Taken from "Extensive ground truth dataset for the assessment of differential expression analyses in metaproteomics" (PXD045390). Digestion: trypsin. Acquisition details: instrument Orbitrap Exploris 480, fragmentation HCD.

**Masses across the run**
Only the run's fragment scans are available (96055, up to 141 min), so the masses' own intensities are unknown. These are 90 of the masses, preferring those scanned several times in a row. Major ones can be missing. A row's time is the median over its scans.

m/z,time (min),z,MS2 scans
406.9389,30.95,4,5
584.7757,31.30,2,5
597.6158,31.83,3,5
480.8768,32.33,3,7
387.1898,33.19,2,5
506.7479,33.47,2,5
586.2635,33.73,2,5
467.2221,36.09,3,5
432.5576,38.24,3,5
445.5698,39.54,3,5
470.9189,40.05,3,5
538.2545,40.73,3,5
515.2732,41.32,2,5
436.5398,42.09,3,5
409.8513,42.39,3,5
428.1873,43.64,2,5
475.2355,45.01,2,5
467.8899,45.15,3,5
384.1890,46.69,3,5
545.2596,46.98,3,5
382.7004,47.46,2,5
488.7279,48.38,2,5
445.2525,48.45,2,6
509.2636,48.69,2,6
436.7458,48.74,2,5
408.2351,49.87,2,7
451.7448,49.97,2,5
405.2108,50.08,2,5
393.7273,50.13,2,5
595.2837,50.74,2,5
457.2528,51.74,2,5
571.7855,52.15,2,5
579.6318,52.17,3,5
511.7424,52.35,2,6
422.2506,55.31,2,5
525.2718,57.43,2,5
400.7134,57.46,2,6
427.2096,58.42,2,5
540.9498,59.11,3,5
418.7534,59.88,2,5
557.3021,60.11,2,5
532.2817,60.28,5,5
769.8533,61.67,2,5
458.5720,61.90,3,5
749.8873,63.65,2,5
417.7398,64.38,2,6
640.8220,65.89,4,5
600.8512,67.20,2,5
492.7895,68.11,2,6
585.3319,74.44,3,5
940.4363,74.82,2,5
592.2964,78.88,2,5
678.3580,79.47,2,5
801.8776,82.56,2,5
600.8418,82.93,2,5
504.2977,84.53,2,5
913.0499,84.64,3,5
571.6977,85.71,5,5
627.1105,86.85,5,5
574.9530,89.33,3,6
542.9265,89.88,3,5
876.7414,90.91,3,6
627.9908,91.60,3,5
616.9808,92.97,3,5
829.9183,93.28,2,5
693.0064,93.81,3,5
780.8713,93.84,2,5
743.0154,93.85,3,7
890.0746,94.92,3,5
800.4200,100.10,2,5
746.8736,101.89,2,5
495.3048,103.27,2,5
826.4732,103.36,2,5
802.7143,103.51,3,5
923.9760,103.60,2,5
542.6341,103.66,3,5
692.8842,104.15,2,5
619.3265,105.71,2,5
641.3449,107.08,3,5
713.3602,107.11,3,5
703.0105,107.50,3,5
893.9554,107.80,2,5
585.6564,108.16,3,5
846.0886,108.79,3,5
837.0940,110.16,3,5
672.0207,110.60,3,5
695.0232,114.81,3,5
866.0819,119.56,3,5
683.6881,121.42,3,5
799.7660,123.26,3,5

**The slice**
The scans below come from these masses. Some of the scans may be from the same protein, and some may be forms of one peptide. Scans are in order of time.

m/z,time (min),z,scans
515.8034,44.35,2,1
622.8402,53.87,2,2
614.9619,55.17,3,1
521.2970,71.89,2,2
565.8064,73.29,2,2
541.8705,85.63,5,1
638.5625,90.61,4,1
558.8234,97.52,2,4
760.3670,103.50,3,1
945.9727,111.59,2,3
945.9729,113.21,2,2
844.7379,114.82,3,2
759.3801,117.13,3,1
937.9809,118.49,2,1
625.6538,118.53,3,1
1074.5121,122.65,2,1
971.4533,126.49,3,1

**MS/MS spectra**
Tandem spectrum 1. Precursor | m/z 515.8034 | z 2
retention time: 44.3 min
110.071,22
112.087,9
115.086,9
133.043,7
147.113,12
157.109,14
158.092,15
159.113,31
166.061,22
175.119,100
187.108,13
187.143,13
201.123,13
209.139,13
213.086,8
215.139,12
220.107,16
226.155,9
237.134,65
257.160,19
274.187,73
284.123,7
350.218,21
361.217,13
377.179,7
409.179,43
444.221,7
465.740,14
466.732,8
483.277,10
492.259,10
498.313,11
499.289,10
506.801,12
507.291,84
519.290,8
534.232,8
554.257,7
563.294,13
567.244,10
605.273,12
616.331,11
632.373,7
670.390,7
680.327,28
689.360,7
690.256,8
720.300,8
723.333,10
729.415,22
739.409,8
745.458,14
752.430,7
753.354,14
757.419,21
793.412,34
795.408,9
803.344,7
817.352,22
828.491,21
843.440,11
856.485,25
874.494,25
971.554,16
Peak labels: 112.087: R-NH3 immonium, 157.109: y1-H2O+, 158.092: y1-NH3+, 175.119: y1+, 257.160: y2-NH3+, 274.187: y2+, 361.217: y3+, 506.801: precursor-H2O++, 507.291: precursor-NH3++, 519.290: y5+, 632.373: y6+, 670.390: b6+, 739.409: b7-H2O+, 745.458: y7+, 757.419: b7+, 828.491: a8+, 856.485: b8+, 874.494: y8+
Proposed peptide: RELLGTSVR [confident]
From: Glycosyltransferase (pssI, Q1MD40, Rhizobium johnstonii)

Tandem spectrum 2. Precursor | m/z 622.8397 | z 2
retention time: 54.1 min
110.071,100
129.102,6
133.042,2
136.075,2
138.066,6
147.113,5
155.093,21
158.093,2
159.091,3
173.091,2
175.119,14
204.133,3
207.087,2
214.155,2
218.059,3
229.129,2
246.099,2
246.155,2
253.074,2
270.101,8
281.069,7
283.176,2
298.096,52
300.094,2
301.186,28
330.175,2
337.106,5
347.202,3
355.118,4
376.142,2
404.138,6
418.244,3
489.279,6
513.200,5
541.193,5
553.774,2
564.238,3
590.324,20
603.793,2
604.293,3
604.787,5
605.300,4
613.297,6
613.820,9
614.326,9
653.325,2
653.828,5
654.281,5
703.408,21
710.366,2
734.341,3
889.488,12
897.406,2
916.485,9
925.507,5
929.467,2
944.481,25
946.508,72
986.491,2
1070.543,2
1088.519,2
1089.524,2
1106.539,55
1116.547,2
Peak labels: 129.102: y1-H2O+, 136.075: Y immonium, 147.113: y1+, 204.133: y2+, 283.176: y3-H2O+, 301.186: y3+, 564.238: b4+, 613.820: precursor-H2O++, 614.326: precursor-NH3++, 734.341: b6+, 916.485: a8+, 925.507: y9+, 944.481: b8+
Proposed peptide: YREDIGPLPGK [probable]
From: Glycosyltransferase (pssI, Q1MD40, Rhizobium johnstonii)
Likely co-fragmented peptide: HC[Carbamidomethyl]GWLTAATAR (2+), giving 175.119: y1+, 246.155: y2+, 298.096: b2+, 347.202: y3+, 355.118: b3+, 489.279: y5+, 541.193: b4+, 590.324: y6+, 654.281: b5+, 703.408: y7+, 889.488: y8+, 897.406: b8+, 946.508: y9+, 1106.539: y10+

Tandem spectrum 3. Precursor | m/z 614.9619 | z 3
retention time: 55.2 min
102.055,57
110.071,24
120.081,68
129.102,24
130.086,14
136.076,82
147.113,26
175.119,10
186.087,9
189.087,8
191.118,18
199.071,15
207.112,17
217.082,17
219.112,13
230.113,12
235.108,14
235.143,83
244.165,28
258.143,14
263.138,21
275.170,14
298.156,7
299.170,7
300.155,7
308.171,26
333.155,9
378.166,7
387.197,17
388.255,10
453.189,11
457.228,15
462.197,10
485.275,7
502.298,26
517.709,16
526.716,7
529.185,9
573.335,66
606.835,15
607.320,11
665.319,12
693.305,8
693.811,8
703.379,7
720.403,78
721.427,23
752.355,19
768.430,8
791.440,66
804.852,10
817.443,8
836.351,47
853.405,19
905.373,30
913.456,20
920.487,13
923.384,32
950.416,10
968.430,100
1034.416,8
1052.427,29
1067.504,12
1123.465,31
Peak labels: 102.055: E immonium, 110.071: H immonium, 120.081: F immonium, 129.102: y1-H2O+, 130.086: y1-NH3+, 147.113: y1+, 186.087: int(AN), 189.087: int(SE-CO), 191.118: int(AF-CO), 199.071: int(SE-H2O), 217.082: int(SE), 219.112: int(AF), 258.143: y2-NH3+, 275.170: y2+, 299.170: int(ANL), 308.171: b3+, 333.155: int(FAN), 388.255: y3+, 453.189: b10-H2O++, 462.197: b10++, 485.275: y4-NH3+, 502.298: y4+, 517.709: b11-H2O++, 526.716: b11++, 529.185: int(PDSGGD), 573.335: y5+, 703.379: y6-NH3+, 720.403: y6+, 791.440: y7+, 836.351: b9+, 905.373: b10-H2O+, 920.487: y8+, 923.384: b10+, 1034.416: b11-H2O+, 1052.427: b11+, 1123.465: b12+
Proposed peptide: VAHPDSGGDSEAFANLQK [confident]
From: Molecular chaperone DnaJ (A4A59_10255, A0A154IP01, Rhizobium leguminosarum)
Likely co-fragmented peptide: YVDTSADNFAK (2+), giving 263.138: b2+, 378.166: b3+, 752.355: y7+, 853.405: y8+, 968.430: y9+, 1067.504: y10+

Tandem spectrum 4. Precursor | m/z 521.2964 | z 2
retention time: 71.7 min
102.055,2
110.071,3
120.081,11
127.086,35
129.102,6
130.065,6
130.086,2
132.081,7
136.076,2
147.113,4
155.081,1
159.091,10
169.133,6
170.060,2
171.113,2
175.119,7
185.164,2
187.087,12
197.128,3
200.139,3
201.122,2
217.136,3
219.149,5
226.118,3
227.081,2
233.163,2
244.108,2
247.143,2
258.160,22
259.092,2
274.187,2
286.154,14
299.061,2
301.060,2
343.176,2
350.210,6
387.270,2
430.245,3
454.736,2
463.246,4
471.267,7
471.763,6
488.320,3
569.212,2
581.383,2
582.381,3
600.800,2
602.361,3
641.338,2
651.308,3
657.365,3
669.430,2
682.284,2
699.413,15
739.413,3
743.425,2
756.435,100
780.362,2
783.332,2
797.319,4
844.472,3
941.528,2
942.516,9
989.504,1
Peak labels: 127.086: int(GP-CO), 155.081: int(GP), 159.091: W immonium, 175.119: y1+, 244.108: int(WG), 258.160: a2+, 274.187: y2+, 286.154: b2+, 343.176: b3+, 350.210: y6++, 387.270: y3+, 463.246: y8-NH3++, 471.763: y8++, 488.320: y4+, 602.361: y5+, 699.413: y6+, 739.413: y7-NH3+, 756.435: y7+, 942.516: y8+
Proposed peptide: VWGPNTIVR [confident]
From: Glycosyltransferase (pssI, Q1MD40, Rhizobium johnstonii)

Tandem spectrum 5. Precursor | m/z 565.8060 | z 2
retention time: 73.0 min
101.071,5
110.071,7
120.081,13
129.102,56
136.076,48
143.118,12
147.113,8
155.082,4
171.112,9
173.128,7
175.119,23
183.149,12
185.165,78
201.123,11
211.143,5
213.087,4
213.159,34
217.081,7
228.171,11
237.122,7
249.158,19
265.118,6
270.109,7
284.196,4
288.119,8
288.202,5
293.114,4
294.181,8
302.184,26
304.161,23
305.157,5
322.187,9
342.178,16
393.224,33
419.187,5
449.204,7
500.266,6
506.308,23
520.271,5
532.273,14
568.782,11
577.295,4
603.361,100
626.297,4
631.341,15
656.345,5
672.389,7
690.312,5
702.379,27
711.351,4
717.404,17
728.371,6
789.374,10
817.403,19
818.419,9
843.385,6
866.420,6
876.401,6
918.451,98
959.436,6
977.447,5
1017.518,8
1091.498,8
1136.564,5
Peak labels: 175.119: y1+, 185.165: a2+, 213.159: b2+, 270.109: int(TDA-H2O), 284.196: int(AVL), 288.119: int(TDA), 304.161: y2+, 419.187: y3+, 500.266: b5+, 532.273: y4+, 631.341: y5+, 702.379: y6+, 817.403: y7+, 918.451: y8+, 1017.518: y9+
Proposed peptide: LVTDAVLDER [confident]
From: Molecular chaperone DnaJ (A4A59_10255, A0A154IP01, Rhizobium leguminosarum)
Likely co-fragmented peptide: VKYEGPDSTNPLAFR (3+), giving 228.171: b2+, 322.187: y2+, 393.224: y3+, 506.308: y4+, 577.295: b5+, 603.361: y5+, 717.404: y6+, 789.374: b7+, 1091.498: b10+

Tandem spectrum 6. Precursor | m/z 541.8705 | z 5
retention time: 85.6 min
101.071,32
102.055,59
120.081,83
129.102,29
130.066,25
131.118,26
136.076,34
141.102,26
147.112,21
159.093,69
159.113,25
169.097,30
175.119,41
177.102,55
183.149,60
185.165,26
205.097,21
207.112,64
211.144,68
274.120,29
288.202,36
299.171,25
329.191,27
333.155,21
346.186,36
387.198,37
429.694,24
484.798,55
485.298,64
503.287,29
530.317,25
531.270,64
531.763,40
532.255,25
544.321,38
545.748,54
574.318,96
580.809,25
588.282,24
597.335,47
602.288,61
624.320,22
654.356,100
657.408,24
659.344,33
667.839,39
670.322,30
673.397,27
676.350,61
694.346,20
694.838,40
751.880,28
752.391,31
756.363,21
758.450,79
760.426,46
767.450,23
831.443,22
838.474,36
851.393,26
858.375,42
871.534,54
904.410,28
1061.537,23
Peak labels: 101.071: Q immonium, 102.055: E immonium, 159.093: W immonium, 175.119: y1+, 531.270: y8++, 545.748: b9++, 580.809: y9++, 602.288: b10++, 624.320: y10++, 667.839: y11++, 694.346: y12-H2O++, 694.838: y12-NH3++, 751.880: y13++, 831.443: y6+, 904.410: b8+, 1061.537: y8+
Proposed peptide: C[Carbamidomethyl]AEAVVHHWIPASSVTEDWVQKR [probable]
From: Glycosyltransferase (pssI, Q1MD40, Rhizobium johnstonii)
Likely co-fragmented peptide: LPITILQQR (2+), giving 211.144: b2+, 544.321: y4+, 657.408: y5+, 758.450: y6+, 871.534: y7+

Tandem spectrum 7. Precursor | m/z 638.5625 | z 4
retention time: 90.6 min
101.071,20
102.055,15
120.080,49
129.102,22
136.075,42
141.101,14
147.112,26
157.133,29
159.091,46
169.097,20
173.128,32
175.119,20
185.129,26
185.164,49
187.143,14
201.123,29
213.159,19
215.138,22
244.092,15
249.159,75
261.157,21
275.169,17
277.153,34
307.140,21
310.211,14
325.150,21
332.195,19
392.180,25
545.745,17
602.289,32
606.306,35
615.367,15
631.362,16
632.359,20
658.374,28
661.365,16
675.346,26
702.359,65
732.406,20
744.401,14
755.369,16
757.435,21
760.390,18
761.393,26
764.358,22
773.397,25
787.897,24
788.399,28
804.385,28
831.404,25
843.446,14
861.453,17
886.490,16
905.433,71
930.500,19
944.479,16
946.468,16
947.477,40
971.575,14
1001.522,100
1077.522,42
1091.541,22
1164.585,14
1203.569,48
Peak labels: 101.071: Q immonium, 102.055: E immonium, 129.102: y1-H2O+, 147.112: y1+, 159.091: W immonium, 275.169: y2+, 545.745: b9++, 602.289: b10++, 675.346: y5+, 764.358: b14-H2O++, 773.397: y20+++, 804.385: y6+, 905.433: y7+, 1091.541: y9+, 1203.569: b10+
Proposed peptide: C[Carbamidomethyl]AEAVVHHWIPASSVTEDWVQK isolated at M+2 [probable]
From: Glycosyltransferase (pssI, Q1MD40, Rhizobium johnstonii)

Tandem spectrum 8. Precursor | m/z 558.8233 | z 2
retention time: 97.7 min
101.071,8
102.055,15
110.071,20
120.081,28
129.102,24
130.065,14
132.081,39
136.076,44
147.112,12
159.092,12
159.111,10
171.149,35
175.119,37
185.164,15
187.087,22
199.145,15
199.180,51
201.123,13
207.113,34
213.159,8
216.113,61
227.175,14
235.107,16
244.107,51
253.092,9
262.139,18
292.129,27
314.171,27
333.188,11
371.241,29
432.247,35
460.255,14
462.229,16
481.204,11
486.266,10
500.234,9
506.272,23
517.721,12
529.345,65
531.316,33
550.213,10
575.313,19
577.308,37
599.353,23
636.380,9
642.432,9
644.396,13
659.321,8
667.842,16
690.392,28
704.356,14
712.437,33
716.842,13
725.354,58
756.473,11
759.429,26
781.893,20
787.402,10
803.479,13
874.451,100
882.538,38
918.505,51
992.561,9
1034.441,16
Peak labels: 136.076: Y immonium, 175.119: y1+, 207.113: a2+, 235.107: b2+, 292.129: b3+, 371.241: y3+, 486.266: y4+, 599.353: y5+, 712.437: y6+, 882.538: y8+
Proposed peptide: AYGLLLDPVR [probable]
From: Molecular chaperone DnaJ (A4A59_10255, A0A154IP01, Rhizobium leguminosarum)
Likely co-fragmented peptide: GWDDIVGIDK (2+), giving 147.112: y1+, 244.107: b2+, 262.139: y2+, 432.247: y4+, 531.316: y5+, 644.396: y6+, 759.429: y7+, 874.451: y8+

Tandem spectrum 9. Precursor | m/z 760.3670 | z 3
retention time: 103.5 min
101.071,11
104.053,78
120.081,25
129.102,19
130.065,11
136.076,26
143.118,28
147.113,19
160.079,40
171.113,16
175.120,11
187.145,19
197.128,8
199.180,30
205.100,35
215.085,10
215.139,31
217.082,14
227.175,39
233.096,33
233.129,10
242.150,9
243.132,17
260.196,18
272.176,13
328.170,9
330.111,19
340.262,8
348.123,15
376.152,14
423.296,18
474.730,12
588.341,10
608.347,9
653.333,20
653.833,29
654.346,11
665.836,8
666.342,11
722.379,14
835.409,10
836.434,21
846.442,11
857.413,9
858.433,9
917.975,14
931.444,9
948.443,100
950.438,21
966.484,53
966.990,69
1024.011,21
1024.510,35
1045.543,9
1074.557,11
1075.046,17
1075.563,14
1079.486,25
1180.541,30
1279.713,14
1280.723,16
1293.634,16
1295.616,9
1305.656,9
Peak labels: 101.071: Q immonium, 104.053: M immonium, 129.102: y1-H2O+, 136.076: Y immonium, 147.113: y1+, 205.100: a2+, 215.085: b2-H2O+, 233.096: b2+, 260.196: y2+, 330.111: b3-H2O+, 348.123: b3+, 376.152: int(DPY), 588.341: y5+, 665.836: y12++, 666.342: y12++ 13C, 722.379: y13++, 836.434: y15++, 917.975: y16++, 966.484: y17++, 966.990: y17++ 13C, 1024.011: y18++, 1024.510: y18++ 13C, 1045.543: y9+
Proposed peptide: MTDPYDILGVERDADEAQLK [confident]
From: Molecular chaperone DnaJ (A4A59_10255, A0A154IP01, Rhizobium leguminosarum)
Likely co-fragmented peptide: LILTMPETMSVER (2+), giving 175.120: y1+, 227.175: b2+, 340.262: b3+, 948.443: y8+, 1079.486: y9+, 1180.541: y10+

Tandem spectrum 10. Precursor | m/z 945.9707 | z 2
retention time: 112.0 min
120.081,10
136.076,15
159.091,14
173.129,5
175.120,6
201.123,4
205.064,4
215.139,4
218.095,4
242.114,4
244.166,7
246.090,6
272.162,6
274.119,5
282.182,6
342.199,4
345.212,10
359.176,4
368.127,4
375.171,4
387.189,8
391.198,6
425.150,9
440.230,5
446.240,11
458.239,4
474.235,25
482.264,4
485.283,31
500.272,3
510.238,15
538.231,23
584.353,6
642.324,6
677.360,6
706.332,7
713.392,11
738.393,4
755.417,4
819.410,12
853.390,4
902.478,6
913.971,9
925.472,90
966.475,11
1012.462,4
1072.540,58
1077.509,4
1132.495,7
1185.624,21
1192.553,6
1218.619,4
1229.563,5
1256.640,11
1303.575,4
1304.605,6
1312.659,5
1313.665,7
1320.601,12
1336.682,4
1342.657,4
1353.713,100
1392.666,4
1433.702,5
Peak labels: 120.081: F immonium, 136.076: Y immonium, 175.120: y1+, 205.064: int(GM[Oxidation]), 282.182: int(PAL), 368.127: int(YGM[Oxidation]), 391.198: b4+, 425.150: int(GYGM[Oxidation]), 474.235: b5-CH4SO+, 485.283: y5+, 510.238: a5+, 538.231: b5+, 584.353: y6+, 642.324: b7-CH4SO+, 677.360: y13++, 713.392: y7+, 819.410: b8+, 902.478: b9-CH4SO+, 913.971: precursor-CH4SO++, 925.472: y9+, 966.475: b9+, 1072.540: y10+, 1185.624: y11+, 1336.682: y13-NH3+, 1342.657: b13-CH4SO+, 1353.713: y13+
Proposed peptide: LGYGM[Oxidation]PALFPDEVPGGVR [confident]
From: Glycosyltransferase (pssI, Q1MD40, Rhizobium johnstonii)

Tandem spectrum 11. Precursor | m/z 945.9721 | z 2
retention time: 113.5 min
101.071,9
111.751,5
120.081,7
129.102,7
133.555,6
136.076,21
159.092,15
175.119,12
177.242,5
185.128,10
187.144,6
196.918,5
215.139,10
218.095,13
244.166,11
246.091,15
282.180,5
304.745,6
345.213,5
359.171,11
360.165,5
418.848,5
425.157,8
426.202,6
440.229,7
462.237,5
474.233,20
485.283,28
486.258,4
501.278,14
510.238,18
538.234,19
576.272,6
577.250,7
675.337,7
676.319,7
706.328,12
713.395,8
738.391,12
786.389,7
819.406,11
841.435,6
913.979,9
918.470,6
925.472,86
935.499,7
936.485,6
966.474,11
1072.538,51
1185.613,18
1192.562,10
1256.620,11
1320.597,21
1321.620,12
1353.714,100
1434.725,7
Same precursor as scan 10, but 2 min later. The peaks in common include scan 10's b9+, y1+, y5+, y7+, y9+, y10+, y11+ and y13+.
Peak labels: 120.081: F immonium, 136.076: Y immonium, 175.119: y1+, 185.128: int(AL), 282.180: int(PAL), 474.233: b5-CH4SO+, 485.283: y5+, 510.238: a5+, 538.234: b5+, 706.328: b7+, 713.395: y7+, 819.406: b8+, 913.979: precursor-CH4SO++, 925.472: y9+, 966.474: b9+, 1072.538: y10+, 1185.613: y11+, 1353.714: y13+
Proposed peptide: LGYGM[Oxidation]PALFPDEVPGGVR [probable]
From: Glycosyltransferase (pssI, Q1MD40, Rhizobium johnstonii)

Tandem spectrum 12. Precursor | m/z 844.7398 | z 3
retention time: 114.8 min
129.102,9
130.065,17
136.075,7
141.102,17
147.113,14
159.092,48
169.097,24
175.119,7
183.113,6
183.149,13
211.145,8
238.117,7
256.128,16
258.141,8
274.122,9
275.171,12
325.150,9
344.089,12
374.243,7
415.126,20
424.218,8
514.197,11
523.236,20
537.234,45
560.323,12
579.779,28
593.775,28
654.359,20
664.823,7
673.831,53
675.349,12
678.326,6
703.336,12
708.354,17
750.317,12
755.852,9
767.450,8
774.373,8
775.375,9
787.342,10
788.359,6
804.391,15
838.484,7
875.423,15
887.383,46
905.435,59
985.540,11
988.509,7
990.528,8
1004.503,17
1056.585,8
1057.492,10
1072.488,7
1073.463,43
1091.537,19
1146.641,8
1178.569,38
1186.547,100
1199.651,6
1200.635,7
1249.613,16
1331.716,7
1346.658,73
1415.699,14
Peak labels: 129.102: y1-H2O+, 141.102: int(PA-CO), 147.113: y1+, 159.092: W immonium, 169.097: int(PA), 183.149: int(IP-CO), 211.145: int(IP), 238.117: int(PAS-H2O), 256.128: int(PAS), 258.141: y2-NH3+, 275.171: y2+, 344.089: b3+, 374.243: y3+, 415.126: b4+, 514.197: b5+, 537.234: b9++, 560.323: y4+, 593.775: b10++, 664.823: y12-H2O++, 673.831: y12++, 675.349: y5+, 750.317: b7+, 755.852: b14-H2O++, 804.391: y6+, 887.383: b8+, 905.435: y7+, 1004.503: y8+, 1073.463: b9+, 1091.537: y9+, 1178.569: y10+, 1186.547: b10+, 1249.613: y11+, 1346.658: y12+
Proposed peptide: C[Pyro-carbamidomethyl]AEAVVHHWIPASSVTEDWVQK [likely]
From: Glycosyltransferase (pssI, Q1MD40, Rhizobium johnstonii), if the peptide is right

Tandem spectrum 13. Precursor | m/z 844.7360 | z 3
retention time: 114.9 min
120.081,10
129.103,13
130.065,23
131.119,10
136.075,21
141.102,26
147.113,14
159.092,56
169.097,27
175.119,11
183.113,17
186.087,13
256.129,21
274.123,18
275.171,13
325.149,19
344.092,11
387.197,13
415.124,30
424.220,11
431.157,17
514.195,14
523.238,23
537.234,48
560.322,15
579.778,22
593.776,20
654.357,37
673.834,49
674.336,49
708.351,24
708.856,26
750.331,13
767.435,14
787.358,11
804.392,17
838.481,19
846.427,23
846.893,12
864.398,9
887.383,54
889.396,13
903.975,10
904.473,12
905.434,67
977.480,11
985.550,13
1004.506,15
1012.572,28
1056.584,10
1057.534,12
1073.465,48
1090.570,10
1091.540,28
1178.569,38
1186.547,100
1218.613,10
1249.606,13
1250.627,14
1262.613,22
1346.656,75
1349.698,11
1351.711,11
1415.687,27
Peak labels: 129.103: y1-H2O+, 141.102: int(PA-CO), 147.113: y1+, 159.092: W immonium, 169.097: int(PA), 256.129: int(PAS), 275.171: y2+, 344.092: b3+, 415.124: b4+, 431.157: int(EDW), 514.195: b5+, 537.234: b9++, 560.322: y4+, 593.776: b10++, 673.834: y12++, 674.336: y12++ 13C, 750.331: b7+, 787.358: y6-NH3+, 804.392: y6+, 887.383: b8+, 905.434: y7+, 1004.506: y8+, 1073.465: b9+, 1091.540: y9+, 1178.569: y10+, 1186.547: b10+, 1249.606: y11+, 1346.656: y12+
Proposed peptide: C[Pyro-carbamidomethyl]AEAVVHHWIPASSVTEDWVQK [likely]
From: Glycosyltransferase (pssI, Q1MD40, Rhizobium johnstonii), if the peptide is right

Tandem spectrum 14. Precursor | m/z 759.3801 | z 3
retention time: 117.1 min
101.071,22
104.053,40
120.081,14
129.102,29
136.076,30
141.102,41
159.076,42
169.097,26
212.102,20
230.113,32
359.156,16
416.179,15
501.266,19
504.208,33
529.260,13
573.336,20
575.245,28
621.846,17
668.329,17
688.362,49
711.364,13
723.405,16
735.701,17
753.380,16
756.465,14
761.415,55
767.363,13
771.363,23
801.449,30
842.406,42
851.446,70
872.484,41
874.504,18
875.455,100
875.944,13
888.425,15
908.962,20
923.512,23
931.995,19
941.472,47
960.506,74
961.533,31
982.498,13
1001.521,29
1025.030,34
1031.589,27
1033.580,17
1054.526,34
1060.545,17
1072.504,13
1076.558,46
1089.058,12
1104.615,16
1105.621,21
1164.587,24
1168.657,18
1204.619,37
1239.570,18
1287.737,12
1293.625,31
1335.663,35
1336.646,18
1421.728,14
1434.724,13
Peak labels: 101.071: Q immonium, 104.053: M immonium, 120.081: F immonium, 129.102: y1-H2O+, 141.102: a2+, 169.097: b2+, 504.208: int(PGSFD), 575.245: b6+, 668.329: y11++, 735.701: y20+++, 753.380: y13++, 761.415: y6+, 771.363: b8+, 842.406: b9+, 851.446: y15++, 874.504: y7+, 908.962: y16++, 941.472: b10+, 961.533: y8+, 982.498: y17++, 1054.526: y19++, 1072.504: b11+, 1076.558: y9+, 1204.619: y10+, 1335.663: y11+, 1434.724: y12+
Proposed peptide: APGSFDPVAVMQDSLSEELRK [confident]
From: Molecular chaperone DnaJ (A4A59_10255, A0A154IP01, Rhizobium leguminosarum)
Likely co-fragmented peptide: TGAEGIGSALKEYEALDDIIGR (3+), giving 159.076: b2+, 230.113: b3+, 359.156: b4+, 416.179: b5+, 529.260: b6+, 573.336: y5+, 688.362: y6+, 801.449: y7+, 872.484: y8+, 1001.521: y9+, 1164.587: y10+, 1293.625: y11+, 1421.728: y12+

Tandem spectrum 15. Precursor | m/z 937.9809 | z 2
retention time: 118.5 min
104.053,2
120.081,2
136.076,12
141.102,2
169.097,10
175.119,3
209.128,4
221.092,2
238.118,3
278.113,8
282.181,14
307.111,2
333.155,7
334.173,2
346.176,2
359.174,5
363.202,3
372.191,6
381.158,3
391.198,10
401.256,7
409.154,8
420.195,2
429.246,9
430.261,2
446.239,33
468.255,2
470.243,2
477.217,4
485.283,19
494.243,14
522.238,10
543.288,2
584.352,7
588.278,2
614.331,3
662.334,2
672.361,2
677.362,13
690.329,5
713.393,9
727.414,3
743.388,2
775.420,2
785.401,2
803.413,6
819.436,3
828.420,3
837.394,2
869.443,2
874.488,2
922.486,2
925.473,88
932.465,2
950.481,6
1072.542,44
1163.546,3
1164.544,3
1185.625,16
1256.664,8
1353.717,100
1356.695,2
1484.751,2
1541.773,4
Compared with scan 10, this peptide measures about 15.98 Da lighter. Recurring here: scan 10's y5+, y6+, y7+, y9+, y10+, y11+, y13+ and y13++. Moved by the same mass: that scan's b8+ to 803.413, b9+ to 950.481.
Peak labels: 104.053: M immonium, 120.081: F immonium, 136.076: Y immonium, 141.102: int(PA-CO), 169.097: int(PA), 175.119: y1+, 221.092: int(GY), 278.113: int(GYG), 282.181: int(PAL), 334.173: b3+, 363.202: a4+, 391.198: b4+, 409.154: int(GYGM), 429.246: int(PALF), 468.255: y5-NH3+, 485.283: y5+, 494.243: a5+, 522.238: b5+, 584.352: y6+, 662.334: a7+, 677.362: y13++, 690.329: b7+, 713.393: y7+, 775.420: a8+, 785.401: b8-H2O+, 803.413: b8+, 828.420: y8+, 922.486: a9+, 925.473: y9+, 932.465: b9-H2O+, 950.481: b9+, 1072.542: y10+, 1185.625: y11+, 1256.664: y12+, 1353.717: y13+, 1484.751: y14+, 1541.773: y15+
Proposed peptide: LGYGMPALFPDEVPGGVR [confident]
From: Glycosyltransferase (pssI, Q1MD40, Rhizobium johnstonii)

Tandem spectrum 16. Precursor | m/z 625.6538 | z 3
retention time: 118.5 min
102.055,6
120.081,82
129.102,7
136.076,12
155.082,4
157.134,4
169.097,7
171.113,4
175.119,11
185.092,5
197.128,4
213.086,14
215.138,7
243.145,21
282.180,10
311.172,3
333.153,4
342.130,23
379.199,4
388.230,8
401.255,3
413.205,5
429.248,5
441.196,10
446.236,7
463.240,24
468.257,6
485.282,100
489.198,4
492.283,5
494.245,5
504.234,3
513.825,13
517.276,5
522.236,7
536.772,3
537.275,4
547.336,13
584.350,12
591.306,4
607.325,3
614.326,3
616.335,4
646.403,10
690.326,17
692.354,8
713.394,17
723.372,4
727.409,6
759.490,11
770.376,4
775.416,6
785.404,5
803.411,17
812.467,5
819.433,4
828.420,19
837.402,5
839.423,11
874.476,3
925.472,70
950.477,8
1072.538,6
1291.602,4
Same neutral mass as scan 15, in a different charge state and at about the same time. Recurring here: scan 15's b9+, y1+, y5+, y6+, y7+, y8+, y9+ and y10+.
Peak labels: 102.055: E immonium, 120.081: F immonium, 136.076: Y immonium, 155.082: int(PG), 169.097: int(PA), 171.113: b2+, 175.119: y1+, 185.092: int(PD-CO), 197.128: int(VP), 213.086: int(PD), 243.145: y5++, 282.180: int(PAL), 311.172: int(VPGG), 342.130: int(PDE), 388.230: y4+, 429.248: int(PALF), 441.196: int(PDEV), 463.240: y9++, 468.257: y5-NH3+, 485.282: y5+, 489.198: int(FPDE), 494.245: a5+, 522.236: b5+, 536.772: y10++, 537.275: y10++ 13C, 584.350: y6+, 690.326: b7+, 713.394: y7+, 775.416: a8+, 785.404: b8-H2O+, 803.411: b8+, 828.420: y8+, 925.472: y9+, 950.477: b9+, 1072.538: y10+, 1291.602: b12+
Proposed peptide: LGYGMPALFPDEVPGGVR [confident]
From: Glycosyltransferase (pssI, Q1MD40, Rhizobium johnstonii)

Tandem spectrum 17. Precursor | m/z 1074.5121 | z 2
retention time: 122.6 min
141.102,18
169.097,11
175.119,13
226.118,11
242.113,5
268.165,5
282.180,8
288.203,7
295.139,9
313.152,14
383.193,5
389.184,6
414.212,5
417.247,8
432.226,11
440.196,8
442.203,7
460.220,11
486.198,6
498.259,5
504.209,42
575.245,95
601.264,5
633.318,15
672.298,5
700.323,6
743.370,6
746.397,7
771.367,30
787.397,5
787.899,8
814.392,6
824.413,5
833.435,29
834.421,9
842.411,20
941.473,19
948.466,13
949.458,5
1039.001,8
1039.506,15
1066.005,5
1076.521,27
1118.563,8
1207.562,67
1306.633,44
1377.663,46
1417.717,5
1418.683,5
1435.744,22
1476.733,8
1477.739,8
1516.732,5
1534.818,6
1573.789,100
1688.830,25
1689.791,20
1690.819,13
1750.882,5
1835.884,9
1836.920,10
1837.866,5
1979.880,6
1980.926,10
Against scan 14, the neutral mass is about 128.11 Da lighter. Recurring here: scan 14's b2+, b6+, b8+, b9+ and b10+. Moved by the same mass: that scan's y6+ to 633.318 (y5+ here), y7+ to 746.397 (y6+ here), y8+ to 833.435 (y7+ here), y9+ to 948.466 (y8+ here), y10+ to 1076.521 (y9+ here).
Peak labels: 141.102: a2+, 169.097: b2+, 175.119: y1+, 226.118: b3+, 242.113: int(PGS), 268.165: int(PVA), 288.203: y2+, 295.139: b4-H2O+, 313.152: b4+, 383.193: int(DPVA), 389.184: int(PGSF), 417.247: y3+, 432.226: a5+, 442.203: b5-H2O+, 460.220: b5+, 504.209: int(PGSFD), 575.245: b6+, 601.264: int(PGSFDP), 633.318: y5+, 672.298: b7+, 743.370: a8+, 746.397: y6+, 771.367: b8+, 787.397: y14++, 787.899: y14++ 13C, 833.435: y7+, 842.411: b9+, 941.473: b10+, 948.466: y8+, 1039.001: y19++, 1039.506: y19++ 13C, 1066.005: precursor-NH3++, 1076.521: y9+, 1207.562: y10+, 1306.633: y11+, 1377.663: y12+, 1476.733: y13+, 1477.739: y13+ 13C, 1573.789: y14+, 1688.830: y15+, 1835.884: y16+
Proposed peptide: APGSFDPVAVMQDSLSEELR [confident]
From: Molecular chaperone DnaJ (A4A59_10255, A0A154IP01, Rhizobium leguminosarum)

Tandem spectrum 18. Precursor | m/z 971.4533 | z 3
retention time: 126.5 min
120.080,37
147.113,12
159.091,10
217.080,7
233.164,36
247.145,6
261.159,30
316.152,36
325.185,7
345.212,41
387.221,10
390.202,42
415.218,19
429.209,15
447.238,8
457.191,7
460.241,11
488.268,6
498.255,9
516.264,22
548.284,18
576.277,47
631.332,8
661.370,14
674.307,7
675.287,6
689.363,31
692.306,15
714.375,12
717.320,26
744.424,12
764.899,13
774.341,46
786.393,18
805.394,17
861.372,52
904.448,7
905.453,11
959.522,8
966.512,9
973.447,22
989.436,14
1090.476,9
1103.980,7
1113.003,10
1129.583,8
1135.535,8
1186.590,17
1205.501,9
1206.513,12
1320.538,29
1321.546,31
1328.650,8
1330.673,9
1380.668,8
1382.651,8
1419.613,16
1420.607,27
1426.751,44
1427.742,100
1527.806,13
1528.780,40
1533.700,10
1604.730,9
Peak labels: 120.080: F immonium, 147.113: y1+, 159.091: W immonium, 217.080: int(DT), 233.164: a2+, 261.159: b2+, 345.212: y3+, 390.202: b3+, 429.209: int(IEW), 460.241: y4+, 548.284: a4+, 576.277: b4+, 661.370: a5+, 689.363: b5+, 717.320: y6+, 774.341: y7+, 861.372: y8+, 989.436: y9+, 1090.476: y10+, 1103.980: y21-NH3++, 1205.501: y11+, 1206.513: y11+ 13C, 1320.538: y12+, 1321.546: y12+ 13C, 1380.668: b12+, 1419.613: y13+, 1420.607: y13+ 13C
Proposed peptide: FIEWIPMGSTFAIVDDTQSGPC[Carbamidomethyl]DPTK [confident]
From: Glycosyltransferase (pssI, Q1MD40, Rhizobium johnstonii)

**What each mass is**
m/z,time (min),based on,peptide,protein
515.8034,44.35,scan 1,RELLGTSVR,pssI
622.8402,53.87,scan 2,YREDIGPLPGK,pssI
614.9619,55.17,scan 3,VAHPDSGGDSEAFANLQK,Molecular chaperone DnaJ (A0A154IP01)
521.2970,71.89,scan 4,VWGPNTIVR,pssI
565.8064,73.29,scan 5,LVTDAVLDER,Molecular chaperone DnaJ (A0A154IP01)
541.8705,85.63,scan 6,C[Carbamidomethyl]AEAVVHHWIPASSVTEDWVQKR,pssI
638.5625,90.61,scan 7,C[Carbamidomethyl]AEAVVHHWIPASSVTEDWVQK isolated at M+2,pssI
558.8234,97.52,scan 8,AYGLLLDPVR,Molecular chaperone DnaJ (A0A154IP01)
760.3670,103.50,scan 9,MTDPYDILGVERDADEAQLK,Molecular chaperone DnaJ (A0A154IP01)
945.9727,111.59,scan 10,LGYGM[Oxidation]PALFPDEVPGGVR,pssI
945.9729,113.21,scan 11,LGYGM[Oxidation]PALFPDEVPGGVR,pssI
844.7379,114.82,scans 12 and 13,C[Pyro-carbamidomethyl]AEAVVHHWIPASSVTEDWVQK (uncertain),"pssI, if the peptide is right"
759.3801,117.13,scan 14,APGSFDPVAVMQDSLSEELRK,Molecular chaperone DnaJ (A0A154IP01)
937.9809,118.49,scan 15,LGYGMPALFPDEVPGGVR,pssI
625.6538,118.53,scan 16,LGYGMPALFPDEVPGGVR,pssI
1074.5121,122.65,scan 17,APGSFDPVAVMQDSLSEELR,Molecular chaperone DnaJ (A0A154IP01)
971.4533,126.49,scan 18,FIEWIPMGSTFAIVDDTQSGPC[Carbamidomethyl]DPTK,pssI

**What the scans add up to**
- Scans 1, 2, 4, 6, 7, 10, 11, 15, 16 and 18: 7 peptides of Glycosyltransferase (pssI, Q1MD40, Rhizobium johnstonii). These scans cover residues 135-189, 213-235 and 239-256 of its 314 residues. Scans 12 and 13 may belong here too.
- Scans 3, 5, 8, 9, 14 and 17: 6 peptides of Molecular chaperone DnaJ (A4A59_10255, A0A154IP01, Rhizobium leguminosarum). These scans cover residues 1-20, 29-56 and 84-114 of its 209 residues.